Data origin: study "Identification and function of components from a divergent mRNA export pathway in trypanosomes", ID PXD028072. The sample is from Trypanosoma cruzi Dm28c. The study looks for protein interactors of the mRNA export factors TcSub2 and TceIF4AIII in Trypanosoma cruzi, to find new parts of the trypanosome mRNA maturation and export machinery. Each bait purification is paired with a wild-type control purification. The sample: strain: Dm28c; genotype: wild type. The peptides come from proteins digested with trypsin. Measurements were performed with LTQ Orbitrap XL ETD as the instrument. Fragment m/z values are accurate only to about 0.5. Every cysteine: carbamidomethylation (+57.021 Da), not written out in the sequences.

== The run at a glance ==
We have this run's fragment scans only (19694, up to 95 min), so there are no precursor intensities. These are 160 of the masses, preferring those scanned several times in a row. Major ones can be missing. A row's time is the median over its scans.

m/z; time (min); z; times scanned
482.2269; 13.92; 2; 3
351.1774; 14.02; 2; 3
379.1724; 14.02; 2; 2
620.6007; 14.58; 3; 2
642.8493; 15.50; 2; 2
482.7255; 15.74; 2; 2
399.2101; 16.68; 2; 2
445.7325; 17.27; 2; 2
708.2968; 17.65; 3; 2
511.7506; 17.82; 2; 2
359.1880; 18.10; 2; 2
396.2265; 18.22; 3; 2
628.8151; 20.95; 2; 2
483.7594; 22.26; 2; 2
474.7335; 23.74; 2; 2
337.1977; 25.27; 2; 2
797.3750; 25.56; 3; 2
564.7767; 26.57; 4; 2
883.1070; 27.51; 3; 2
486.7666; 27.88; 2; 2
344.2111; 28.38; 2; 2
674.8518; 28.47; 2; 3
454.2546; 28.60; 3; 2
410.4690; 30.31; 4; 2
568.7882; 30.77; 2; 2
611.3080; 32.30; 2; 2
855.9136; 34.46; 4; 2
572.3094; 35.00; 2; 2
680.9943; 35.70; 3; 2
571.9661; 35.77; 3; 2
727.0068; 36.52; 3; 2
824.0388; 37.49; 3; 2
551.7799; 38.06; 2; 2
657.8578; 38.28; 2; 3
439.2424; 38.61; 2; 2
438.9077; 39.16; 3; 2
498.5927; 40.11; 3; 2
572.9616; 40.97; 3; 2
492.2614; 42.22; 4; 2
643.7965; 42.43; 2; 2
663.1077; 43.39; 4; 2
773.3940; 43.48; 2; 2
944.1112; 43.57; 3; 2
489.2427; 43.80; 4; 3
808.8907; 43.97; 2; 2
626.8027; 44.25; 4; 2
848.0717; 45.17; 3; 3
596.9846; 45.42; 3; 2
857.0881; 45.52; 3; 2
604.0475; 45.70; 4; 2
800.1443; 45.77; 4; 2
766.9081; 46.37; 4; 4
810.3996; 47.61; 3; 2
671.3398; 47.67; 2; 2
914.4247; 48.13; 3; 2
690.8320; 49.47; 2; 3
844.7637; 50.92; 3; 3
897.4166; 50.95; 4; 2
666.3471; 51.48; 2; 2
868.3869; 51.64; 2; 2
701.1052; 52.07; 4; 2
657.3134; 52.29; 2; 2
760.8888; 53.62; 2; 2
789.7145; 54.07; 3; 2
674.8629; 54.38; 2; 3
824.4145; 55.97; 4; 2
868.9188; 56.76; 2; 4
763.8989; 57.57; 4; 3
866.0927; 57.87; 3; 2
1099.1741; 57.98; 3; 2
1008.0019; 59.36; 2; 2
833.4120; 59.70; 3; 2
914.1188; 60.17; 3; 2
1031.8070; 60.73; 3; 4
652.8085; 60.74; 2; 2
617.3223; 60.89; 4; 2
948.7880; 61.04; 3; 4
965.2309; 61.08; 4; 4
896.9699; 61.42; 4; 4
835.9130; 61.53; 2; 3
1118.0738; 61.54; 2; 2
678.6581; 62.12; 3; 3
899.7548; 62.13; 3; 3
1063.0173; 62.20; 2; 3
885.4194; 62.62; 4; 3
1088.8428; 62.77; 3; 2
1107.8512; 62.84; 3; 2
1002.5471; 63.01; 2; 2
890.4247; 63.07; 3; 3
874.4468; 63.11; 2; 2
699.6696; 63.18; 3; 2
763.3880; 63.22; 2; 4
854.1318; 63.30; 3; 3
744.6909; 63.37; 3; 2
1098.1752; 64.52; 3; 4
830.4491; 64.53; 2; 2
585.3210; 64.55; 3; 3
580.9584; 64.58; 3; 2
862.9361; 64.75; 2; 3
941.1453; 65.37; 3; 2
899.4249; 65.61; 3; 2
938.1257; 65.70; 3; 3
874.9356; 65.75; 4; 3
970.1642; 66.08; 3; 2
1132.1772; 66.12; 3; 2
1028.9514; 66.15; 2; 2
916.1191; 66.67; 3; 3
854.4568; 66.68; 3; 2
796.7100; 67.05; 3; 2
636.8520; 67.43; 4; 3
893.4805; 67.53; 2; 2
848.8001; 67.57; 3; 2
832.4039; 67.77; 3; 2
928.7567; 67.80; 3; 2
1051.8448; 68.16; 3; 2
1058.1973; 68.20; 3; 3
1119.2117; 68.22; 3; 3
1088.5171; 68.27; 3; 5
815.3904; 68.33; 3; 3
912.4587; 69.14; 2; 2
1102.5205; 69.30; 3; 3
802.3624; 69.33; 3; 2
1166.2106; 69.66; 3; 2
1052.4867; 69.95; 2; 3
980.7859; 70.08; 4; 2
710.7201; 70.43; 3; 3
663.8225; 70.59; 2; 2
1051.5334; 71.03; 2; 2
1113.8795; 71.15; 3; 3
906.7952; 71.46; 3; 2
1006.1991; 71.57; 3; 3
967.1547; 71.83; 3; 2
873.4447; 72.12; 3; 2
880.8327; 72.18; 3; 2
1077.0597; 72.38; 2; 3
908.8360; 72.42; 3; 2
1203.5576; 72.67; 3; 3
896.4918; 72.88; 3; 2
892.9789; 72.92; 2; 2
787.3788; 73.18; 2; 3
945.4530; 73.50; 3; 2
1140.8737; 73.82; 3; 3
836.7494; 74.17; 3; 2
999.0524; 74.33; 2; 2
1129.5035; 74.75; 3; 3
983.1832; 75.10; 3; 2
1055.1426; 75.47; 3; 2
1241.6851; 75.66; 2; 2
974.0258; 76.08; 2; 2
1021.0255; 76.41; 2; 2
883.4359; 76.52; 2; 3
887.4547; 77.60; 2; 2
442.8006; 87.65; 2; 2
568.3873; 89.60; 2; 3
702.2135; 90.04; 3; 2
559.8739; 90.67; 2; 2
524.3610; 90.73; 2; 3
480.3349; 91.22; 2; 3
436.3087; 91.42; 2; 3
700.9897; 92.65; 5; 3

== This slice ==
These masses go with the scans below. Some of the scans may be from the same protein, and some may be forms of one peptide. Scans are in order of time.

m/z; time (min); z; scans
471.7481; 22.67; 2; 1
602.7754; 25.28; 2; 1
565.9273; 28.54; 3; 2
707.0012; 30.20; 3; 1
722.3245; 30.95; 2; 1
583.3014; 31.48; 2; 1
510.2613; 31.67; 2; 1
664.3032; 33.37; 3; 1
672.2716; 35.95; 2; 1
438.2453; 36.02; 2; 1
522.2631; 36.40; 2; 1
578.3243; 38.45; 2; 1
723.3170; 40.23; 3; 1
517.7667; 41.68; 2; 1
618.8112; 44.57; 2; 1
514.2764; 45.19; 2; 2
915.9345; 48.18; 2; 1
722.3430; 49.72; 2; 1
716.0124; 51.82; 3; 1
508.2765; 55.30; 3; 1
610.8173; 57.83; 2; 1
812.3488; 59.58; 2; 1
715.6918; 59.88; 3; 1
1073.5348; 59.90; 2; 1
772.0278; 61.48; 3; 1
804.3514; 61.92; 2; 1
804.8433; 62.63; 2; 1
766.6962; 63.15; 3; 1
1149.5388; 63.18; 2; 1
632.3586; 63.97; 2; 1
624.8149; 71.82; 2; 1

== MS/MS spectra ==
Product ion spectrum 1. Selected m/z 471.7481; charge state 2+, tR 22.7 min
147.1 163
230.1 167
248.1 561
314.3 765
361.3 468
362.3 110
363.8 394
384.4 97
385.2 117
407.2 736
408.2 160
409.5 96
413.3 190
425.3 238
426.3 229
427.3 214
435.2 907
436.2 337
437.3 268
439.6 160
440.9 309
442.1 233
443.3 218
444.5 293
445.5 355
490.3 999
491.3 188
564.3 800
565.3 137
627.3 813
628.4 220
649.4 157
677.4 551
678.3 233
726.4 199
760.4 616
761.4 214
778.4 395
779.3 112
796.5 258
Likeliest peptide: ESVHEITK, probability 0.99
Source protein: Putative retrotransposon hot spot (RHS) protein (C4B63_24g365, A0A2V2VEA7)
Peak annotations:
- 147.1: y1 +K
- 248.1: y2 +T
- 361.3: y3 +I
- 490.3: y4 +E
- 627.3: y5 +H
- 314.3: y5²⁺
- 726.4: y6 +V
- 363.8: y6²⁺
- 407.2: y7²⁺ +S
- 230.1: y2-H2O
- 435.2: b4-H2O
- 564.3: b5-H2O
- 677.4: b6-H2O
- 778.4: b7-H2O
- 796.5: b7 or y7-NH3
- 362.3: y3 iso1
- 436.2: b4-H2O iso1
- 491.3: y4 iso1
- 565.3: b5-H2O iso1
- 628.4: y5 iso1
- 678.3: b6-H2O iso1
- 779.3: b7-H2O iso1

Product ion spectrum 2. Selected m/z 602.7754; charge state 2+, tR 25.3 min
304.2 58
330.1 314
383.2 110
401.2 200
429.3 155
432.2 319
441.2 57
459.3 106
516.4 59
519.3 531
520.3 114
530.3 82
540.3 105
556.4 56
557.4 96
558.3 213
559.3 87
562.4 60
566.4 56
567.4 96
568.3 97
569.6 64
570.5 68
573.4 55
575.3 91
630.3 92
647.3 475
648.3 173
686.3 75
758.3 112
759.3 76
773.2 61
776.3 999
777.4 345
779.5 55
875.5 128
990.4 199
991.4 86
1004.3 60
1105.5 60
Likeliest peptide: VDDVEQSGAER, probability 0.99
Source protein: Putative retrotransposon hot spot (RHS) protein (C4B63_24g365, A0A2V2VEA7)
Peak annotations:
- 304.2: y2 +ER
- 432.2: y4 +GA
- 519.3: y5 +S
- 647.3: y6 +Q
- 776.3: y7 +E
- 875.5: y8 +V
- 990.4: y9 +D
- 1105.5: y10 +D
- 330.1: b3 +VDD
- 558.3: b5 +VE
- 686.3: b6 +Q
- 773.2: b7 +S
- 630.3: y6-NH3
- 758.3: y7-H2O
- 540.3: b5-H2O
- 401.2: a4
- 530.3: a5
- 429.3: b4 or y8-H2O²⁺
- 520.3: y5 iso1
- 559.3: b5 iso1
- 648.3: y6 iso1
- 777.4: y7 iso1
- 991.4: y9 iso1

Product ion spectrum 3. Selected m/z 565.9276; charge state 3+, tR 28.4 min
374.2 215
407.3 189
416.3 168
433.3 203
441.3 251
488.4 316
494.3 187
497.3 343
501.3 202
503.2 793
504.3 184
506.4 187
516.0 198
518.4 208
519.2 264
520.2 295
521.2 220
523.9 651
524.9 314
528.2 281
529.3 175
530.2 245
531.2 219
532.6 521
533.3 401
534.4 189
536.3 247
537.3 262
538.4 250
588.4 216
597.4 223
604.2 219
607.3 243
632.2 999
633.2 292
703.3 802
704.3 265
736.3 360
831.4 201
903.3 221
Likeliest peptide: GHNGQLEEQAEEQAR, probability 0.99
Source protein: Putative retrotransposon hot spot (RHS) protein (C4B63_24g365, A0A2V2VEA7)
Peak annotations:
- 374.2: y3 +QAR
- 503.2: y4 +E
- 632.2: y5 +E
- 703.3: y6 +A
- 831.4: y7 +Q
- 416.3: y7²⁺
- 494.3: b5
- 607.3: b6 +L
- 736.3: b7 +E
- 433.3: b8²⁺ +E
- 497.3: b9²⁺ +Q
- 532.6: b10²⁺ +A
- 597.4: b11²⁺ +E
- 488.4: b9-H2O²⁺
- 523.9: b10-H2O²⁺
- 588.4: b11-H2O²⁺
- 504.3: y4 iso1
- 633.2: y5 iso1
- 704.3: y6 iso1

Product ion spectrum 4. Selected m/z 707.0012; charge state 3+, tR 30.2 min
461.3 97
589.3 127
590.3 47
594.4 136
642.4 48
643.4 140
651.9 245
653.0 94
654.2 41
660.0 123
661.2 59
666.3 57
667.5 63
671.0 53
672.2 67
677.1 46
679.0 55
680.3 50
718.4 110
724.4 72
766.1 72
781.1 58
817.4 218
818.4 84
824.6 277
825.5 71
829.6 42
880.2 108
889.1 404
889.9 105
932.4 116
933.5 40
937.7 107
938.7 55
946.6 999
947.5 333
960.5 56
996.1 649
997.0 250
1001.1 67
Likeliest peptide: KVDESLERDDDVEQSGAAR, probability 0.99
Source protein: a variant or close relative of Putative retrotransposon hot spot (RHS) protein (C4B63_24g365, A0A2V2VEA7)
Peak annotations:
- 461.3: y5
- 589.3: y6 +Q
- 718.4: y7 +E
- 817.4: y8 +V
- 932.4: y9 +D
- 660.0: y12²⁺ +RDD
- 724.4: y13²⁺ +E
- 781.1: y14²⁺ +L
- 824.6: y15²⁺ +S
- 889.1: y16²⁺ +E
- 946.6: y17²⁺ +D
- 996.1: y18²⁺ +V
- 672.2: b6
- 594.4: b10²⁺
- 651.9: b11²⁺ +D
- 766.1: b13²⁺ +VE
- 937.7: b17²⁺ or y17-H2O²⁺
- 590.3: y6 iso1
- 818.4: y8 iso1
- 933.5: y9 iso1

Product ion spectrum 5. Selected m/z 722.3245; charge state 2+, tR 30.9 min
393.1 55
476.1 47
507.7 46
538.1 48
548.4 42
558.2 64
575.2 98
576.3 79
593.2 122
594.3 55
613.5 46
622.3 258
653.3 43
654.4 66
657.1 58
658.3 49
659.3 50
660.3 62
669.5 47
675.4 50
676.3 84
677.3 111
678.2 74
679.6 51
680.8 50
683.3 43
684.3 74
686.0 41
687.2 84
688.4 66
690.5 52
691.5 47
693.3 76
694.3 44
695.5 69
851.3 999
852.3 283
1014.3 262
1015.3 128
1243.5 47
Likeliest peptide: TVTQYPTDEM(+15.99)SR, probability 0.99
Source protein: Putative retrotransposon hot spot (RHS) protein (C4B63_24g365, A0A2V2VEA7)
Peak annotations:
- 538.1: y4
- 653.3: y5 +D
- 851.3: y7 +PT
- 1014.3: y8 +Y
- 507.7: y8²⁺
- 1243.5: y10 +TQ
- 622.3: y10²⁺
- 593.2: b5
- 575.2: b5-H2O
- 594.3: b5 iso1
- 852.3: y7 iso1
- 1015.3: y8 iso1

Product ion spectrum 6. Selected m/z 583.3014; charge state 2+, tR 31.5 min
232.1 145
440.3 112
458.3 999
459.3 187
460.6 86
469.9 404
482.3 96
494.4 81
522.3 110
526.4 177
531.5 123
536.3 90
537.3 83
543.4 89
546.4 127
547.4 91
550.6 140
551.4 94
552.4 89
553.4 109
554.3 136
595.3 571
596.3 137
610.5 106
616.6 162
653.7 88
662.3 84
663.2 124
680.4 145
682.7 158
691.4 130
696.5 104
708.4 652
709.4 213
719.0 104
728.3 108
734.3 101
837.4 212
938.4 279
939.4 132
Likeliest peptide: NLTELHPEGR, probability 0.99
Source protein: a variant or close relative of Putative retrotransposon hot spot (RHS) protein (C4B63_24g365, A0A2V2VEA7)
Peak annotations:
- 232.1: y2 +GR
- 595.3: y5 +HPE
- 708.4: y6 +L
- 837.4: y7 +E
- 938.4: y8 +T
- 469.9: y8²⁺
- 526.4: y9²⁺ +L
- 554.3: b5-NH3
- 680.4: a6
- 440.3: b4-H2O or y4-H2O
- 458.3: y4 or b4
- 691.4: b6-NH3 or y6-NH3
- 596.3: y5 iso1
- 709.4: y6 iso1
- 939.4: y8 iso1

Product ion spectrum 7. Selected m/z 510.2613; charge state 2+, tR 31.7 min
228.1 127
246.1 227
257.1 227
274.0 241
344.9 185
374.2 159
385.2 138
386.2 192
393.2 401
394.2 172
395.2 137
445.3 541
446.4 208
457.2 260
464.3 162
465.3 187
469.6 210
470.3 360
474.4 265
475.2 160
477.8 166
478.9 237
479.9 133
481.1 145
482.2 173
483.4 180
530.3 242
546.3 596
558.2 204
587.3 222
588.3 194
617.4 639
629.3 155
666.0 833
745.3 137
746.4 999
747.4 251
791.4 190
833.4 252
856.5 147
Likeliest peptide: WSEATAQVK, probability 0.99
Source protein: Putative retrotransposon hot spot (RHS) protein (C4B63_24g365, A0A2V2VEA7)
Peak annotations:
- 374.2: y3 +QVK
- 445.3: y4 +A
- 546.3: y5 +T
- 617.4: y6 +A
- 746.4: y7 +E
- 833.4: y8 +S
- 274.0: b2 +WS
- 228.1: y2-H2O
- 385.2: b3-H2O
- 856.5: b8-NH3
- 246.1: y2 or a2
- 446.4: y4 iso1
- 747.4: y7 iso1

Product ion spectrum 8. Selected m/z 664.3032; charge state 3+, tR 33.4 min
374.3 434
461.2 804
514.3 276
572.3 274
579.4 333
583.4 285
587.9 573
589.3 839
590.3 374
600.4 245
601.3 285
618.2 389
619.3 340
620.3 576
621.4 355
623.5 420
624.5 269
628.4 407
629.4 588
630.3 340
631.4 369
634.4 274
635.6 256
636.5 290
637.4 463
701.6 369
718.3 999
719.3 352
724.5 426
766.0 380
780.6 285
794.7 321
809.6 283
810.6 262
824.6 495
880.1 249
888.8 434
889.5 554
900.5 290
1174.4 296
Against scan 4, the neutral mass is about 128.09 Da lighter. Shared peaks include scan 4's y5, y6, y7, y13²⁺, y14²⁺, y15²⁺ and y16²⁺. Shifted by that mass, divided by the ion's charge: scan 4's b11²⁺ to 587.9 (b10²⁺ here).
Likeliest peptide: VDESLERDDDVEQSGAAR, probability 0.99
Source protein: a variant or close relative of Putative retrotransposon hot spot (RHS) protein (C4B63_24g365, A0A2V2VEA7)
Peak annotations:
- 374.3: y4
- 461.2: y5 +S
- 589.3: y6 +Q
- 718.3: y7 +E
- 724.5: y13²⁺
- 780.6: y14²⁺ +L
- 824.6: y15²⁺ +S
- 888.8: y16²⁺ +E
- 631.4: y17³⁺ +D
- 1174.4: b10
- 587.9: b10²⁺
- 637.4: b11²⁺ +V
- 766.0: b13²⁺ +EQ
- 809.6: b14²⁺ +S
- 572.3: y6-NH3
- 880.1: y16-H2O²⁺
- 590.3: y6 iso1
- 719.3: y7 iso1

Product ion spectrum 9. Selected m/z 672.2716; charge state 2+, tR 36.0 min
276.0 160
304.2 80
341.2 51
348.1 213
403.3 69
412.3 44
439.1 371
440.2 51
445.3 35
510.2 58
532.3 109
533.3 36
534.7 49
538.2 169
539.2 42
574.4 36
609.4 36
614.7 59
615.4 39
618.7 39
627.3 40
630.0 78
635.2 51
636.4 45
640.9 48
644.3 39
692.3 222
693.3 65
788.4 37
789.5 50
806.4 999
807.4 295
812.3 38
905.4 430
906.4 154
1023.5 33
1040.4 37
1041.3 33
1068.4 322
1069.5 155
Likeliest peptide: DCYVNCEVER, probability 0.99
Source protein: Putative retrotransposon hot spot (RHS) protein (C4B63_24g365, A0A2V2VEA7)
Peak annotations:
- 304.2: y2 +ER
- 403.3: y3 +V
- 532.3: y4 +E
- 692.3: y5 +C
- 806.4: y6 +N
- 905.4: y7 +V
- 1068.4: y8 +Y
- 276.0: b2 +DC
- 439.1: b3 +Y
- 538.2: b4 +V
- 812.3: b6 +NC
- 1040.4: b8 +EV
- 788.4: y6-H2O
- 635.2: b5-NH3
- 1023.5: b8-NH3
- 510.2: a4
- 440.2: b3 iso1
- 533.3: y4 iso1
- 539.2: b4 iso1
- 693.3: y5 iso1
- 807.4: y6 iso1
- 906.4: y7 iso1
- 1069.5: y8 iso1

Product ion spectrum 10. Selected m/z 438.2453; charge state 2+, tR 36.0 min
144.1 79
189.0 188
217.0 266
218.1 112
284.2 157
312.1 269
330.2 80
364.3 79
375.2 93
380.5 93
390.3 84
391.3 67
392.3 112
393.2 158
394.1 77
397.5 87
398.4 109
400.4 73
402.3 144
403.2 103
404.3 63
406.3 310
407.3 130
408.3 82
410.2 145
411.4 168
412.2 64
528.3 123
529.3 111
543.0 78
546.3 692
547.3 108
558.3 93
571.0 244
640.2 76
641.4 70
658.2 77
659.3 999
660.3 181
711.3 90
Likeliest peptide: DTLNTLAK, probability 0.70
Source protein: Putative retrotransposon hot spot (RHS) protein (C4B63_24g365, A0A2V2VEA7), if the peptide is right
Peak annotations:
- 546.3: y5
- 659.3: y6 +L
- 217.0: b2 +DT
- 330.2: b3 +L
- 658.2: b6 +NTL
- 312.1: b3-H2O
- 640.2: b6-H2O
- 711.3: b7-H2O
- 189.0: a2
- 528.3: b5-NH3 or y5-H2O
- 547.3: y5 iso1
- 660.3: y6 iso1

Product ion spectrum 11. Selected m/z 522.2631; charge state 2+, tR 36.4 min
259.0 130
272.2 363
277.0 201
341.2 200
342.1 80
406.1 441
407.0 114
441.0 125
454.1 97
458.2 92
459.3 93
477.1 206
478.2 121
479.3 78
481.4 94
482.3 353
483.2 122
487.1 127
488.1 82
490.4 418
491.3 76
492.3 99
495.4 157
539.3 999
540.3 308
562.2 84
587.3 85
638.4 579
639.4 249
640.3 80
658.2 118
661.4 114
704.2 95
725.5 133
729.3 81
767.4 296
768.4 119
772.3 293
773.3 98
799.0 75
Likeliest peptide: M(+15.99)EEVGPIPR, probability 0.99
Source protein: a variant or close relative of Putative retrotransposon hot spot (RHS) protein (C4B63_24g365, A0A2V2VEA7)
Peak annotations:
- 272.2: y2 +PR
- 482.3: y4 +PI
- 539.3: y5 +G
- 638.4: y6 +V
- 767.4: y7 +E
- 277.0: b2 +M(+15.99)E
- 406.1: b3 +E
- 562.2: b5 +VG
- 772.3: b7 +PI
- 259.0: b2-H2O
- 487.1: b4-H2O
- 477.1: a4
- 407.0: b3 iso1
- 483.2: y4 iso1
- 540.3: y5 iso1
- 639.4: y6 iso1
- 768.4: y7 iso1
- 773.3: b7 iso1

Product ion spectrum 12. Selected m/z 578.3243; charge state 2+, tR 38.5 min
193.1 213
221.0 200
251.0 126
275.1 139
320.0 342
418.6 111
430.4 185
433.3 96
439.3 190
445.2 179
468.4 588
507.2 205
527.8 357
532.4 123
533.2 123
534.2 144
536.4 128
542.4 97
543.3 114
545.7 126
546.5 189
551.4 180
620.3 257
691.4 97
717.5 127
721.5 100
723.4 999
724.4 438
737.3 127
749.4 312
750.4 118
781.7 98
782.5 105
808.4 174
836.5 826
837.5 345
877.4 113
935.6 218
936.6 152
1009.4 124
Likeliest peptide: GYVIYDVAKK, probability 0.99
Source protein: Putative retrotransposon hot spot (RHS) protein (C4B63_24g365, A0A2V2VEA7)
Peak annotations:
- 275.1: y2 +KK
- 445.2: y4 +VA
- 723.4: y6 +YD
- 836.5: y7 +I
- 418.6: y7²⁺
- 935.6: y8 +V
- 468.4: y8²⁺
- 221.0: b2 +GY
- 320.0: b3 +V
- 433.3: b4 +I
- 1009.4: b9
- 543.3: y5-NH3
- 193.1: a2
- 724.4: y6 iso1
- 837.5: y7 iso1
- 936.6: y8 iso1

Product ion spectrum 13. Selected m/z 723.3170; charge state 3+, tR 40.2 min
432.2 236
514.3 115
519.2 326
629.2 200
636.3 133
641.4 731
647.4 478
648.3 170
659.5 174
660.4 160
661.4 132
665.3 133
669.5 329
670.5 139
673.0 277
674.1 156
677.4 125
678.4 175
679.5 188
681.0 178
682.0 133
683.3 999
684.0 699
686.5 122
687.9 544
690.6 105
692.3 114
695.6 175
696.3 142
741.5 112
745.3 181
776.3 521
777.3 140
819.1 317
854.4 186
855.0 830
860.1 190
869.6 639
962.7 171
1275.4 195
Compared with scan 2, the neutral mass is about 963.39 Da heavier. The peaks in common include that scan's y4, y5, y6 and y7.
Likeliest peptide: EDGETFERVDDVEQSGAER, probability 0.99
Source protein: Putative retrotransposon hot spot (RHS) protein (C4B63_24g365, A0A2V2VEA7)
Peak annotations:
- 432.2: y4
- 519.2: y5 +S
- 647.4: y6 +Q
- 776.3: y7 +E
- 681.0: y12²⁺
- 745.3: y13²⁺ +E
- 819.1: y14²⁺ +F
- 869.6: y15²⁺ +T
- 962.7: y17²⁺ +GE
- 514.3: b5-H2O
- 687.9: b12-H2O²⁺
- 860.1: b15-H2O²⁺
- 648.3: y6 iso1
- 777.3: y7 iso1

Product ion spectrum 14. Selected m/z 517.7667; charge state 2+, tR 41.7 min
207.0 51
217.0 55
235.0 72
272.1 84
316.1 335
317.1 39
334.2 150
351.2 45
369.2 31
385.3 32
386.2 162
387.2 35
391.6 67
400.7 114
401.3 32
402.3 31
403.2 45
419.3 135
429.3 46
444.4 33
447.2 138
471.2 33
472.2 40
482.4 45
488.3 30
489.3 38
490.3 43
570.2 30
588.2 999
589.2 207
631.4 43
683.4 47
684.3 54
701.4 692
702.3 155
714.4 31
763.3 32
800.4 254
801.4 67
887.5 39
Likeliest peptide: FSVLSDNPR, probability 0.99
Source protein: a variant or close relative of Putative retrotransposon hot spot (RHS) protein (C4B63_24g365, A0A2V2VEA7)
Peak annotations:
- 272.1: y2 +PR
- 386.2: y3 +N
- 588.2: y5 +SD
- 701.4: y6 +L
- 351.2: y6²⁺
- 800.4: y7 +V
- 400.7: y7²⁺
- 887.5: y8 +S
- 444.4: y8²⁺
- 235.0: b2 +FS
- 334.2: b3 +V
- 447.2: b4 +L
- 763.3: b7 +SDN
- 369.2: y3-NH3
- 570.2: y5-H2O
- 683.4: y6-H2O
- 684.3: y6-NH3
- 217.0: b2-H2O
- 316.1: b3-H2O
- 429.3: b4-H2O
- 631.4: b6-H2O
- 207.0: a2
- 419.3: a4
- 387.2: y3 iso1
- 589.2: y5 iso1
- 702.3: y6 iso1
- 801.4: y7 iso1

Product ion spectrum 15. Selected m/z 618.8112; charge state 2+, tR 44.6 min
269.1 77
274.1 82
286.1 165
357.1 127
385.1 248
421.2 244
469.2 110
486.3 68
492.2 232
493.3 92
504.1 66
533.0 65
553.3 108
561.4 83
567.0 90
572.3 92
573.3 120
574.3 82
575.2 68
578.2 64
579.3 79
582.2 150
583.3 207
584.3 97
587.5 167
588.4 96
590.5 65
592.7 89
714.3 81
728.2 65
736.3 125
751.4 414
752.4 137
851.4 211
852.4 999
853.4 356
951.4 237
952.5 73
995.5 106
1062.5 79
Likeliest peptide: NGNVTMQAFVR, probability 0.99
Source protein: a variant or close relative of Putative retrotransposon hot spot (RHS) protein (C4B63_24g365, A0A2V2VEA7)
Peak annotations:
- 274.1: y2 +VR
- 421.2: y3 +F
- 492.2: y4 +A
- 751.4: y6 +MQ
- 852.4: y7 +T
- 951.4: y8 +V
- 286.1: b3 +NGN
- 385.1: b4 +V
- 486.3: b5 +T
- 1062.5: b10
- 269.1: b3-NH3
- 469.2: b5-NH3
- 728.2: b7-NH3
- 357.1: a4
- 493.3: y4 iso1
- 752.4: y6 iso1
- 853.4: y7 iso1
- 952.5: y8 iso1

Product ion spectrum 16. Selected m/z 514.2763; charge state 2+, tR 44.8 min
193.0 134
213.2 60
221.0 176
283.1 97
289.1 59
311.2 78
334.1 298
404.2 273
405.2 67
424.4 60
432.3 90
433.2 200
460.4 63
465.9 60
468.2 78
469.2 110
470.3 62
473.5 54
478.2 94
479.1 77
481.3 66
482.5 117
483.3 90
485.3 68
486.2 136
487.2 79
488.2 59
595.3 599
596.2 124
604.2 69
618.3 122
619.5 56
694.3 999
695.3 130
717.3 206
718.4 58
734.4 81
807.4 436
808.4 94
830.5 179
Relative to scan 12, the neutral mass is about 128.10 Da lighter. The peaks in common include that scan's b2 and b4. Shifted by that mass, divided by the ion's charge: scan 12's y6 to 595.3 (y5 here), y8 to 807.4 (y7 here), y8²⁺ to 404.2 (y7²⁺ here).
Likeliest peptide: GYVIYDVAK, probability 0.85 / GYIVYDVAK, probability 0.10
The order of two neighbouring residues is in doubt.
Source protein: Putative retrotransposon hot spot (RHS) protein (C4B63_24g365, A0A2V2VEA7)
Peak annotations, assuming the first:
- 432.3: y4
- 595.3: y5 +Y
- 807.4: y7 +VI
- 404.2: y7²⁺
- 486.2: y8²⁺ +Y
- 221.0: b2 +GY
- 433.2: b4 +VI
- 289.1: y5-H2O²⁺
- 193.0: a2
- 808.4: y7 iso1

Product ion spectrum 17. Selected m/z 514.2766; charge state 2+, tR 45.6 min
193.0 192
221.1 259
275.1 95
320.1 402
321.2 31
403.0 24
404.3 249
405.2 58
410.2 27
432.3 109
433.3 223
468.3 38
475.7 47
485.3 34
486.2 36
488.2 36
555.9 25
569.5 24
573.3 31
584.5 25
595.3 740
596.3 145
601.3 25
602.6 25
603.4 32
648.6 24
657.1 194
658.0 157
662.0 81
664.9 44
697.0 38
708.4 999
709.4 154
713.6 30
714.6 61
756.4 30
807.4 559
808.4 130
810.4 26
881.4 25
Same precursor as scan 16. Shared peaks include that scan's b2, b4, y4, y5, y7 and y7²⁺.
Likeliest peptide: GYVIYDVAK, probability 0.99
Source protein: Putative retrotransposon hot spot (RHS) protein (C4B63_24g365, A0A2V2VEA7)
Peak annotations:
- 432.3: y4
- 595.3: y5 +Y
- 708.4: y6 +I
- 807.4: y7 +V
- 404.3: y7²⁺
- 221.1: b2 +GY
- 320.1: b3 +V
- 433.3: b4 +I
- 596.3: b5 +Y
- 810.4: b7 +DV
- 881.4: b8 +A
- 193.0: a2
- 709.4: y6 iso1
- 808.4: y7 iso1

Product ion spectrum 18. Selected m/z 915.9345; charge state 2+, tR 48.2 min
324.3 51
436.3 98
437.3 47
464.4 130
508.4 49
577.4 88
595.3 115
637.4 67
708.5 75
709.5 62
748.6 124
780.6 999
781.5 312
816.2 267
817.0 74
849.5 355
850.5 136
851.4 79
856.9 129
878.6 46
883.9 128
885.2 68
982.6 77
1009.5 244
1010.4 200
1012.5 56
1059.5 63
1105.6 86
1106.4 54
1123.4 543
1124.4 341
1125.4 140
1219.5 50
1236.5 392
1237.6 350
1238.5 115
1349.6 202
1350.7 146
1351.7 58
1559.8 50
Likeliest peptide: EAAPIIINCPDEM(+15.99)DVK, probability 0.99
Source protein: Putative retrotransposon hot spot (RHS) protein (C4B63_24g365, A0A2V2VEA7)
Peak annotations:
- 508.4: y4
- 637.4: y5 +E
- 849.5: y7 +PD
- 1009.5: y8 +C
- 1123.4: y9 +N
- 1236.5: y10 +I
- 1349.6: y11 +I
- 1559.8: y13 +PI
- 780.6: y13²⁺
- 816.2: y14²⁺ +A
- 595.3: b6
- 708.5: b7 +I
- 982.6: b9 +NC
- 1219.5: y10-NH3
- 577.4: b6-H2O
- 850.5: y7 iso1
- 1010.4: y8 iso1
- 1124.4: y9 iso1
- 1237.6: y10 iso1
- 1350.7: y11 iso1

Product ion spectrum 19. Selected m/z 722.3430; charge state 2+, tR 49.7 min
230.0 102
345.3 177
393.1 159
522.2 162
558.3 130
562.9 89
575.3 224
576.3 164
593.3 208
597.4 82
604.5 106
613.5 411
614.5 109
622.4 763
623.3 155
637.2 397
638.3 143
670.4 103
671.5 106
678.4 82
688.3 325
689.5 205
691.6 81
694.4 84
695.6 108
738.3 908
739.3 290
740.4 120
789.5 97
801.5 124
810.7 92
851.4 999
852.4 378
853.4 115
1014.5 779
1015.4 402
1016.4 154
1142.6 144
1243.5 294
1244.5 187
Likeliest peptide: TVTQYLTDEMSR, probability 0.99
Source protein: a variant or close relative of Putative retrotransposon hot spot (RHS) protein (C4B63_24g365, A0A2V2VEA7)
Peak annotations:
- 393.1: y3 +MSR
- 522.2: y4 +E
- 637.2: y5 +D
- 738.3: y6 +T
- 851.4: y7 +L
- 1014.5: y8 +Y
- 1142.6: y9 +Q
- 1243.5: y10 +T
- 622.4: y10²⁺
- 593.3: b5
- 562.9: y9-H2O²⁺
- 575.3: b5-H2O
- 688.3: b6-H2O
- 789.5: b7-H2O
- 638.3: y5 iso1
- 739.3: y6 iso1
- 852.4: y7 iso1
- 1015.4: y8 iso1
- 1244.5: y10 iso1

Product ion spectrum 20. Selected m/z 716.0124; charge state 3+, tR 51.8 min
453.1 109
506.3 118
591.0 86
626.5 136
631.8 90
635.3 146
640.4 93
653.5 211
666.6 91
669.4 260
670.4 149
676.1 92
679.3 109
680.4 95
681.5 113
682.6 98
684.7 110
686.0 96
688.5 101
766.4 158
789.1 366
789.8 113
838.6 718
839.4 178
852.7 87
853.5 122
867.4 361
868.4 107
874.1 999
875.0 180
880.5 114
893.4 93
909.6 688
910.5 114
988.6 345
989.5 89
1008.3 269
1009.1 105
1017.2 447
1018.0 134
Likeliest peptide: LGGTAAVDEDHNVTMEAFIR, probability 0.99
Source protein: Putative retrotransposon hot spot (RHS) protein (C4B63_24g365, A0A2V2VEA7)
Peak annotations:
- 506.3: y4
- 635.3: y5 +E
- 766.4: y6 +M
- 867.4: y7 +T
- 789.1: y13²⁺
- 838.6: y14²⁺ +V
- 874.1: y15²⁺ +A
- 909.6: y16²⁺ +A
- 988.6: y18²⁺ +GT
- 1017.2: y19²⁺ +G
- 591.0: b12²⁺
- 640.4: b13²⁺ or y17³⁺
- 868.4: y7 iso1

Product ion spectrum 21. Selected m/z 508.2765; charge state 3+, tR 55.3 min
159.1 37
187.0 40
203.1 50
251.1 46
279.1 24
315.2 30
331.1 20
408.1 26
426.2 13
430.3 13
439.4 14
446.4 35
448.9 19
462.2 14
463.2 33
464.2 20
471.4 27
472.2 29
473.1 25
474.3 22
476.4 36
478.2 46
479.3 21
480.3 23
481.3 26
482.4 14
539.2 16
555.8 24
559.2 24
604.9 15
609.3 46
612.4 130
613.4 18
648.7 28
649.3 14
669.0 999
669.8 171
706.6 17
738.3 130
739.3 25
Likeliest peptide: SVLLKEFFEDPAK, probability 0.99
Source protein: Putative retrotransposon hot spot (RHS) protein (C4B63_24g365, A0A2V2VEA7)
Peak annotations:
- 315.2: y3 +PAK
- 559.2: y5 +ED
- 555.8: y9²⁺
- 612.4: y10²⁺ +L
- 669.0: y11²⁺ +L
- 187.0: b2 +SV
- 159.1: a2

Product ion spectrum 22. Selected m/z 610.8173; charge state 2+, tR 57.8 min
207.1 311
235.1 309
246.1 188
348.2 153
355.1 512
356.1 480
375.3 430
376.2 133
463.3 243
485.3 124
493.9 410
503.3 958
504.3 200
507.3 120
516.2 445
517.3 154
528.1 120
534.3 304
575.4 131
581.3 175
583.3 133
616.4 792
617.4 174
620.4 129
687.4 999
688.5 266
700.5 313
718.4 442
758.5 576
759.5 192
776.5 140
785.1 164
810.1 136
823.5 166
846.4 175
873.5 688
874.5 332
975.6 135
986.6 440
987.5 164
Likeliest peptide: SFLDAALQEAR, probability 0.99
Source protein: Putative retrotransposon hot spot (RHS) protein (C4B63_24g365, A0A2V2VEA7)
Peak annotations:
- 246.1: y2 +AR
- 375.3: y3 +E
- 503.3: y4 +Q
- 616.4: y5 +L
- 687.4: y6 +A
- 758.5: y7 +A
- 873.5: y8 +D
- 986.6: y9 +L
- 493.9: y9²⁺
- 235.1: b2 +SF
- 348.2: b3 +L
- 463.3: b4 +D
- 534.3: b5 +A
- 718.4: b7 +AL
- 846.4: b8 +Q
- 975.6: b9 +E
- 485.3: y4-H2O
- 516.2: b5-H2O
- 207.1: a2
- 376.2: y3 iso1
- 504.3: y4 iso1
- 517.3: b5-H2O iso1
- 617.4: y5 iso1
- 688.5: y6 iso1
- 759.5: y7 iso1
- 874.5: y8 iso1
- 987.5: y9 iso1

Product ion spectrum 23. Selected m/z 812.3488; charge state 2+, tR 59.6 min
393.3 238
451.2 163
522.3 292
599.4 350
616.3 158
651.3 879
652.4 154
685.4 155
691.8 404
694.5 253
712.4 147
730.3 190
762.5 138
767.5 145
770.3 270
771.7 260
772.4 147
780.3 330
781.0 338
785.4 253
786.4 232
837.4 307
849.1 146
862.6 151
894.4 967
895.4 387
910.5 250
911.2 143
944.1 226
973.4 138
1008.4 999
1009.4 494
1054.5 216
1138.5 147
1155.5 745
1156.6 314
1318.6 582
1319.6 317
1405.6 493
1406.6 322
Likeliest peptide: M(+15.99)ASYFNGWEEFAR, probability 0.99
Source protein: a variant or close relative of Putative retrotransposon hot spot (RHS) protein (C4B63_24g365, A0A2V2VEA7)
Peak annotations:
- 393.3: y3 +FAR
- 522.3: y4 +E
- 651.3: y5 +E
- 837.4: y6 +W
- 894.4: y7 +G
- 1008.4: y8 +N
- 1155.5: y9 +F
- 1318.6: y10 +Y
- 1405.6: y11 +S
- 616.3: b5
- 730.3: b6 +N
- 973.4: b8 +GW
- 1138.5: y9-NH3
- 694.5: y11-H2O²⁺
- 451.2: b4-H2O
- 770.3: b7-NH3
- 652.4: y5 iso1
- 895.4: y7 iso1
- 1009.4: y8 iso1
- 1156.6: y9 iso1
- 1319.6: y10 iso1
- 1406.6: y11 iso1

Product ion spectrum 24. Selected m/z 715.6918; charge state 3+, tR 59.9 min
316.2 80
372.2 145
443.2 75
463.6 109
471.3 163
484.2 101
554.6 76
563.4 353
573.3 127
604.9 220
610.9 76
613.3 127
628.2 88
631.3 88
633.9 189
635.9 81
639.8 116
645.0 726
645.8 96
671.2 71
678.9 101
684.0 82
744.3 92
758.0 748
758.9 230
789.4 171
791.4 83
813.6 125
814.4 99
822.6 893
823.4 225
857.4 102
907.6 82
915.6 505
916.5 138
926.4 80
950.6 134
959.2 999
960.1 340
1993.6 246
Likeliest peptide: DLSWEIIYAQHTDSTPIR, probability 0.99
Source protein: a variant or close relative of Putative retrotransposon hot spot (RHS) protein (C4B63_24g365, A0A2V2VEA7)
Peak annotations:
- 573.3: y5
- 789.4: y7 +TD
- 926.4: y8 +H
- 463.6: y8²⁺
- 563.4: y10²⁺ +AQ
- 645.0: y11²⁺ +Y
- 758.0: y13²⁺ +II
- 822.6: y14²⁺ +E
- 915.6: y15²⁺ +W
- 959.2: y16²⁺ +S
- 639.8: y16³⁺
- 316.2: b3 +DLS
- 631.3: b5 +WE
- 744.3: b6 +I
- 857.4: b7 +I
- 678.9: b11²⁺
- 671.2: y6-NH3
- 635.9: y11-H2O²⁺
- 813.6: y14-H2O²⁺
- 484.2: b4-H2O
- 613.3: b5-H2O

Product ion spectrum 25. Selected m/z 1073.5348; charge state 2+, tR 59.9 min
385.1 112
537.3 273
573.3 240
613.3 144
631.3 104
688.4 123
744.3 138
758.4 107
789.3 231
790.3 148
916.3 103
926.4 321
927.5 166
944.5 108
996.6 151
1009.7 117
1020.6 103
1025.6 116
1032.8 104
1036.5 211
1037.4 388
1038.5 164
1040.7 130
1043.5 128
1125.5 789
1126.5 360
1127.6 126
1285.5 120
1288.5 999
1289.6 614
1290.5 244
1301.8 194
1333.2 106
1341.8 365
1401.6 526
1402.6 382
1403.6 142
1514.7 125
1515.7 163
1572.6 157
Likeliest peptide: DLSWEIIYAQHTDSTPIR at M+1, probability 0.98
Source protein: a variant or close relative of Putative retrotransposon hot spot (RHS) protein (C4B63_24g365, A0A2V2VEA7)
Peak annotations:
- 385.1: y3 +PIR
- 573.3: y5 +ST
- 688.4: y6 +D
- 789.3: y7 +T
- 926.4: y8 +H
- 1125.5: y10 +AQ
- 1288.5: y11 +Y
- 1401.6: y12 +I
- 1514.7: y13 +I
- 631.3: b5
- 744.3: b6 +I
- 1020.6: b8 +IY
- 1572.6: b13
- 1036.5: y9-H2O
- 1037.4: y9-NH3
- 613.3: b5-H2O
- 790.3: y7 iso1
- 927.5: y8 iso1
- 1038.5: y9-NH3 iso1
- 1126.5: y10 iso1
- 1289.6: y11 iso1
- 1402.6: y12 iso1

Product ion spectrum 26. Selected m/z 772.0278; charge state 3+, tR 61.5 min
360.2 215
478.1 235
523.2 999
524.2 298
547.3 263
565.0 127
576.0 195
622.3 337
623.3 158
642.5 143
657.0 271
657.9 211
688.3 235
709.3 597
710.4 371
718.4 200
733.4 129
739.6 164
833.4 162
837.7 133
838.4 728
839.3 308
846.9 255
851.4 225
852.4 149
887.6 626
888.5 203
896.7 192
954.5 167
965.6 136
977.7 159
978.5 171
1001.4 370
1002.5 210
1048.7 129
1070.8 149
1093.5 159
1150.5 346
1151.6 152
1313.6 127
Likeliest peptide: M(+15.99)ATSAPIYLEGYYESVYNAR, probability 0.99
Source protein: Putative retrotransposon hot spot (RHS) protein (C4B63_24g365, A0A2V2VEA7)
Peak annotations:
- 360.2: y3 +NAR
- 523.2: y4 +Y
- 622.3: y5 +V
- 709.3: y6 +S
- 838.4: y7 +E
- 1001.4: y8 +Y
- 954.5: y16²⁺
- 1048.7: y18²⁺ +TS
- 478.1: b5
- 688.3: b7 +PI
- 851.4: b8 +Y
- 1093.5: b10 +LE
- 547.3: b10²⁺
- 1150.5: b11 +G
- 576.0: b11²⁺
- 1313.6: b12 +Y
- 846.9: b15²⁺ +YES
- 896.7: b16²⁺ +V
- 1070.8: b19²⁺ +YNA
- 833.4: b8-H2O
- 887.6: b16-H2O²⁺
- 524.2: y4 iso1
- 623.3: y5 iso1
- 839.3: y7 iso1
- 852.4: b8 iso1
- 1002.5: y8 iso1
- 1151.6: b11 iso1

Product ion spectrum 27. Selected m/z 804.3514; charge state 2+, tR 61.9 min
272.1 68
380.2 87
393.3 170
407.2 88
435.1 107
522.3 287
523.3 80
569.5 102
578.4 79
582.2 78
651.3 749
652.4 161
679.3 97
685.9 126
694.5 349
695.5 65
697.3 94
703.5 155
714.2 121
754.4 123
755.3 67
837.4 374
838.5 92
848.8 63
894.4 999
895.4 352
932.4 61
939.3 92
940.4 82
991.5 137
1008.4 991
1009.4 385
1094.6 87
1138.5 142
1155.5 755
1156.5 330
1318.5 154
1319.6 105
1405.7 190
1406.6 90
Compared with scan 23, the neutral mass is about 15.99 Da lighter. The peaks in common include scan 23's y4, y5, y6, y7, y8, y9, y10 and y11. Shifted by that mass: that scan's b6 to 714.2.
Likeliest peptide: MASYFNGWEEFAR, probability 0.99
Source protein: a variant or close relative of Putative retrotransposon hot spot (RHS) protein (C4B63_24g365, A0A2V2VEA7)
Peak annotations:
- 393.3: y3 +FAR
- 522.3: y4 +E
- 651.3: y5 +E
- 837.4: y6 +W
- 894.4: y7 +G
- 1008.4: y8 +N
- 1155.5: y9 +F
- 578.4: y9²⁺
- 1318.5: y10 +Y
- 1405.7: y11 +S
- 703.5: y11²⁺
- 714.2: b6
- 991.5: y8-NH3
- 1138.5: y9-NH3
- 694.5: y11-H2O²⁺
- 272.1: b3-H2O
- 435.1: b4-H2O
- 582.2: b5-H2O
- 697.3: b6-NH3
- 754.4: b7-NH3
- 939.3: b8-H2O
- 523.3: y4 iso1
- 652.4: y5 iso1
- 755.3: b7-NH3 iso1
- 838.5: y6 iso1
- 895.4: y7 iso1
- 1009.4: y8 iso1
- 1156.5: y9 iso1
- 1319.6: y10 iso1
- 1406.6: y11 iso1

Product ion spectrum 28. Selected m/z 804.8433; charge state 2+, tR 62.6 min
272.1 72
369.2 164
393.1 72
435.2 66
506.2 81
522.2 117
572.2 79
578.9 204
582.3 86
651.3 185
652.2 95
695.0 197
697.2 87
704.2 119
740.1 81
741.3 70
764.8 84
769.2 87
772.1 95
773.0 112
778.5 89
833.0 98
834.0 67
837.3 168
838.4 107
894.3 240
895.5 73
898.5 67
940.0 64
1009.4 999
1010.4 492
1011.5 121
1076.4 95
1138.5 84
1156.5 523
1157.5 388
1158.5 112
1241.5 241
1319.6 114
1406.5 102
Compared with scan 27, the neutral mass is about 0.98 Da heavier. The peaks in common include that scan's y3, y4, y5, y6 and y7.
Likeliest peptide: MASYFN(+0.98)GWEEFAR, probability 0.98
Source protein: a variant or close relative of Putative retrotransposon hot spot (RHS) protein (C4B63_24g365, A0A2V2VEA7)
Peak annotations:
- 393.1: y3 +FAR
- 522.2: y4 +E
- 651.3: y5 +E
- 837.3: y6 +W
- 894.3: y7 +G
- 1009.4: y8 +N(+0.98)
- 1156.5: y9 +F
- 578.9: y9²⁺
- 1319.6: y10 +Y
- 1406.5: y11 +S
- 1138.5: y9-H2O
- 695.0: y11-H2O²⁺
- 272.1: b3-H2O
- 435.2: b4-H2O
- 582.3: b5-H2O
- 697.2: b6-H2O
- 572.2: a5
- 652.2: y5 iso1
- 838.4: y6 iso1
- 895.5: y7 iso1
- 1010.4: y8 iso1
- 1157.5: y9 iso1

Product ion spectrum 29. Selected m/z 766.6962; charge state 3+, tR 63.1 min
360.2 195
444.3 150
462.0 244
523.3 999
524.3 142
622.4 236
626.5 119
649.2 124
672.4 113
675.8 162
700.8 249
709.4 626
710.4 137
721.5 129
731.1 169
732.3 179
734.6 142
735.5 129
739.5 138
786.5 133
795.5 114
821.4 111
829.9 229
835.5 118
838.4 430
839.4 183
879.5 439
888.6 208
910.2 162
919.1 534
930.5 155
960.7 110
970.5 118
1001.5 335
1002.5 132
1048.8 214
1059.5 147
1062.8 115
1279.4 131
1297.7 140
Compared with scan 26, this peptide measures about 15.99 Da lighter. The peaks in common include that scan's y3, y4, y5, y6, y7, y8 and y18²⁺. Shifted by that mass, divided by the ion's charge: scan 26's b7 to 672.4, b8 to 835.5, b12 to 1297.7, b16²⁺ to 888.6, b19²⁺ to 1062.8.
Likeliest peptide: MATSAPIYLEGYYESVYNAR, probability 0.99
Source protein: Putative retrotransposon hot spot (RHS) protein (C4B63_24g365, A0A2V2VEA7)
Peak annotations:
- 360.2: y3 +NAR
- 523.3: y4 +Y
- 622.4: y5 +V
- 709.4: y6 +S
- 838.4: y7 +E
- 1001.5: y8 +Y
- 675.8: y11²⁺ +EGY
- 732.3: y12²⁺ +L
- 919.1: y15²⁺ +PIY
- 1048.8: y18²⁺ +TSA
- 672.4: b7
- 835.5: b8 +Y
- 1297.7: b12
- 731.1: b13²⁺ +Y
- 795.5: b14²⁺ +E
- 888.6: b16²⁺ +SV
- 1062.8: b19²⁺ +YNA
- 821.4: y7-NH3
- 444.3: b5-H2O
- 930.5: b9-H2O
- 1059.5: b10-H2O
- 786.5: b14-H2O²⁺
- 829.9: b15-H2O²⁺
- 879.5: b16-H2O²⁺
- 524.3: y4 iso1
- 710.4: y6 iso1
- 839.4: y7 iso1
- 1002.5: y8 iso1

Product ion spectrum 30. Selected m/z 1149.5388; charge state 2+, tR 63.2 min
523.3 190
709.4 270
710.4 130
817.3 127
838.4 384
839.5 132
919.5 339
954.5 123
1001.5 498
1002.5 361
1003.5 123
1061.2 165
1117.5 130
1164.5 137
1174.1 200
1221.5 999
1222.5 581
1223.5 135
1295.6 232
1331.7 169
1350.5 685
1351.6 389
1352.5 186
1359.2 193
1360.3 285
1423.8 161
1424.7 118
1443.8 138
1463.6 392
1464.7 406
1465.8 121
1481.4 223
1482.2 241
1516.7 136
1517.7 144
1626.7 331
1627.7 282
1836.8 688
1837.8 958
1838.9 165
Same neutral mass as scan 29, at another charge and at about the same time. Recurring here: scan 29's y4, y6, y7 and y8.
Likeliest peptide: MATSAPIYLEGYYESVYNAR, probability 0.99
Source protein: Putative retrotransposon hot spot (RHS) protein (C4B63_24g365, A0A2V2VEA7)
Peak annotations:
- 523.3: y4
- 709.4: y6 +SV
- 838.4: y7 +E
- 1001.5: y8 +Y
- 1164.5: y9 +Y
- 1221.5: y10 +G
- 1350.5: y11 +E
- 1463.6: y12 +L
- 1626.7: y13 +Y
- 1836.8: y15 +PI
- 954.5: y16²⁺ +A
- 817.3: b8-H2O
- 1117.5: b11-NH3
- 710.4: y6 iso1
- 839.5: y7 iso1
- 1002.5: y8 iso1
- 1222.5: y10 iso1
- 1351.6: y11 iso1
- 1464.7: y12 iso1
- 1627.7: y13 iso1
- 1837.8: y15 iso1

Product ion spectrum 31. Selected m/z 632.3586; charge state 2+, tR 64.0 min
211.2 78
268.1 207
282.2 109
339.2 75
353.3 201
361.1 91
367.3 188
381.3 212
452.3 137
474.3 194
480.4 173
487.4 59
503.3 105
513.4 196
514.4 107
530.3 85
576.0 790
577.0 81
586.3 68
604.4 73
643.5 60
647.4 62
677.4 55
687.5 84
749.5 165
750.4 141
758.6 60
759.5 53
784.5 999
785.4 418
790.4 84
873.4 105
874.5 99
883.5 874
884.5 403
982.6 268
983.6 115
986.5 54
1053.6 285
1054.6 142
Likeliest peptide: LPAVVYFIADR, probability 0.99
Source protein: a variant or close relative of Putative retrotransposon hot spot (RHS) protein (C4B63_24g365, A0A2V2VEA7)
Peak annotations:
- 361.1: y3 +ADR
- 474.3: y4 +I
- 784.5: y6 +YF
- 883.5: y7 +V
- 982.6: y8 +V
- 1053.6: y9 +A
- 576.0: y10²⁺ +P
- 211.2: b2 +LP
- 282.2: b3 +A
- 381.3: b4 +V
- 480.4: b5 +V
- 643.5: b6 +Y
- 790.4: b7 +F
- 604.4: y5-NH3
- 353.3: a4
- 452.3: a5
- 785.4: y6 iso1
- 884.5: y7 iso1
- 983.6: y8 iso1
- 1054.6: y9 iso1

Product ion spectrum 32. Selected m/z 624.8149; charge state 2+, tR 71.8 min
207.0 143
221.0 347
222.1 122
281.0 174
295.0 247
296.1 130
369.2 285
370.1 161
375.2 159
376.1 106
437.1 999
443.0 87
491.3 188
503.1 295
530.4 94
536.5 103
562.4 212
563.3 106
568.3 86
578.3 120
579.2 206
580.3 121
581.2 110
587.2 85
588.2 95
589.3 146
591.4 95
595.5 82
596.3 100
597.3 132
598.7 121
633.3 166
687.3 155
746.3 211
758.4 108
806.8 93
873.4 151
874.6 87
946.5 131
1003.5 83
Relative to scan 22, this peptide measures about 28.00 Da heavier. Shared peaks include that scan's y3, y4, y6, y7 and y8. Shifted by that mass: that scan's b4 to 491.3, b5 to 562.4, b7 to 746.3, b9 to 1003.5.
Likeliest peptide: (+27.99)-SFLDAALQEAR, probability 0.80
Source protein: Putative retrotransposon hot spot (RHS) protein (C4B63_24g365, A0A2V2VEA7), if the peptide is right
Peak annotations:
- 375.2: y3 +EAR
- 503.1: y4 +Q
- 687.3: y6 +AL
- 758.4: y7 +A
- 873.4: y8 +D
- 437.1: y8²⁺
- 491.3: b4
- 562.4: b5 +A
- 633.3: b6 +A
- 746.3: b7 +L
- 1003.5: b9 +QE
- 563.3: b5 iso1

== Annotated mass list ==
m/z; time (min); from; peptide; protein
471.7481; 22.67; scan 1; ESVHEITK; Putative retrotransposon hot spot (RHS) protein (A0A2V2VEA7)
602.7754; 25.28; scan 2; VDDVEQSGAER; Putative retrotransposon hot spot (RHS) protein (A0A2V2VEA7)
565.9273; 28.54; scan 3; GHNGQLEEQAEEQAR; Putative retrotransposon hot spot (RHS) protein (A0A2V2VEA7)
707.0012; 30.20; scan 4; KVDESLERDDDVEQSGAAR; a variant or close relative of Putative retrotransposon hot spot (RHS) protein (A0A2V2VEA7)
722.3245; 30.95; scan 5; TVTQYPTDEM(+15.99)SR; Putative retrotransposon hot spot (RHS) protein (A0A2V2VEA7)
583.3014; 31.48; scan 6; NLTELHPEGR; a variant or close relative of Putative retrotransposon hot spot (RHS) protein (A0A2V2VEA7)
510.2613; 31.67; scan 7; WSEATAQVK; Putative retrotransposon hot spot (RHS) protein (A0A2V2VEA7)
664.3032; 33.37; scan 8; VDESLERDDDVEQSGAAR; a variant or close relative of Putative retrotransposon hot spot (RHS) protein (A0A2V2VEA7)
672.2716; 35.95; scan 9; DCYVNCEVER; Putative retrotransposon hot spot (RHS) protein (A0A2V2VEA7)
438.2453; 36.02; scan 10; DTLNTLAK (uncertain); Putative retrotransposon hot spot (RHS) protein (A0A2V2VEA7), if the peptide is right
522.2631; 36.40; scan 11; M(+15.99)EEVGPIPR; a variant or close relative of Putative retrotransposon hot spot (RHS) protein (A0A2V2VEA7)
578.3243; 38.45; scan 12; GYVIYDVAKK; Putative retrotransposon hot spot (RHS) protein (A0A2V2VEA7)
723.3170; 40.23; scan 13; EDGETFERVDDVEQSGAER; Putative retrotransposon hot spot (RHS) protein (A0A2V2VEA7)
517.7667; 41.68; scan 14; FSVLSDNPR; a variant or close relative of Putative retrotransposon hot spot (RHS) protein (A0A2V2VEA7)
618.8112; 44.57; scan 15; NGNVTMQAFVR; a variant or close relative of Putative retrotransposon hot spot (RHS) protein (A0A2V2VEA7)
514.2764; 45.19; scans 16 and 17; GYVIYDVAK; Putative retrotransposon hot spot (RHS) protein (A0A2V2VEA7)
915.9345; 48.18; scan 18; EAAPIIINCPDEM(+15.99)DVK; Putative retrotransposon hot spot (RHS) protein (A0A2V2VEA7)
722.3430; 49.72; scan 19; TVTQYLTDEMSR; a variant or close relative of Putative retrotransposon hot spot (RHS) protein (A0A2V2VEA7)
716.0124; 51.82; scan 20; LGGTAAVDEDHNVTMEAFIR; Putative retrotransposon hot spot (RHS) protein (A0A2V2VEA7)
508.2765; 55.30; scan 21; SVLLKEFFEDPAK; Putative retrotransposon hot spot (RHS) protein (A0A2V2VEA7)
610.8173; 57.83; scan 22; SFLDAALQEAR; Putative retrotransposon hot spot (RHS) protein (A0A2V2VEA7)
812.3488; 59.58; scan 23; M(+15.99)ASYFNGWEEFAR; a variant or close relative of Putative retrotransposon hot spot (RHS) protein (A0A2V2VEA7)
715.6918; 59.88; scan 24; DLSWEIIYAQHTDSTPIR; a variant or close relative of Putative retrotransposon hot spot (RHS) protein (A0A2V2VEA7)
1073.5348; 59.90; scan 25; DLSWEIIYAQHTDSTPIR at M+1; a variant or close relative of Putative retrotransposon hot spot (RHS) protein (A0A2V2VEA7)
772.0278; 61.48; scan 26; M(+15.99)ATSAPIYLEGYYESVYNAR; Putative retrotransposon hot spot (RHS) protein (A0A2V2VEA7)
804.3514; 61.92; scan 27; MASYFNGWEEFAR; a variant or close relative of Putative retrotransposon hot spot (RHS) protein (A0A2V2VEA7)
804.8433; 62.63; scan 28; MASYFN(+0.98)GWEEFAR; a variant or close relative of Putative retrotransposon hot spot (RHS) protein (A0A2V2VEA7)
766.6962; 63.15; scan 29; MATSAPIYLEGYYESVYNAR; Putative retrotransposon hot spot (RHS) protein (A0A2V2VEA7)
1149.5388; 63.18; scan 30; MATSAPIYLEGYYESVYNAR; Putative retrotransposon hot spot (RHS) protein (A0A2V2VEA7)
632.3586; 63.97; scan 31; LPAVVYFIADR; a variant or close relative of Putative retrotransposon hot spot (RHS) protein (A0A2V2VEA7)
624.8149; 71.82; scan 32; (+27.99)-SFLDAALQEAR (uncertain); Putative retrotransposon hot spot (RHS) protein (A0A2V2VEA7), if the peptide is right

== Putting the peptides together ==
- Scans 1, 2, 3, 4, 5, 6, 7, 8, 9, 11, 12, 13, 14, 15, 16, 17, 18, 19, 20, 21, 22, 23, 24, 25, 26, 27, 28, 29, 30 and 31: 24 peptides of Putative retrotransposon hot spot (RHS) protein (C4B63_24g365, A0A2V2VEA7) or of its close relatives. Scans 10 and 32 may belong here too.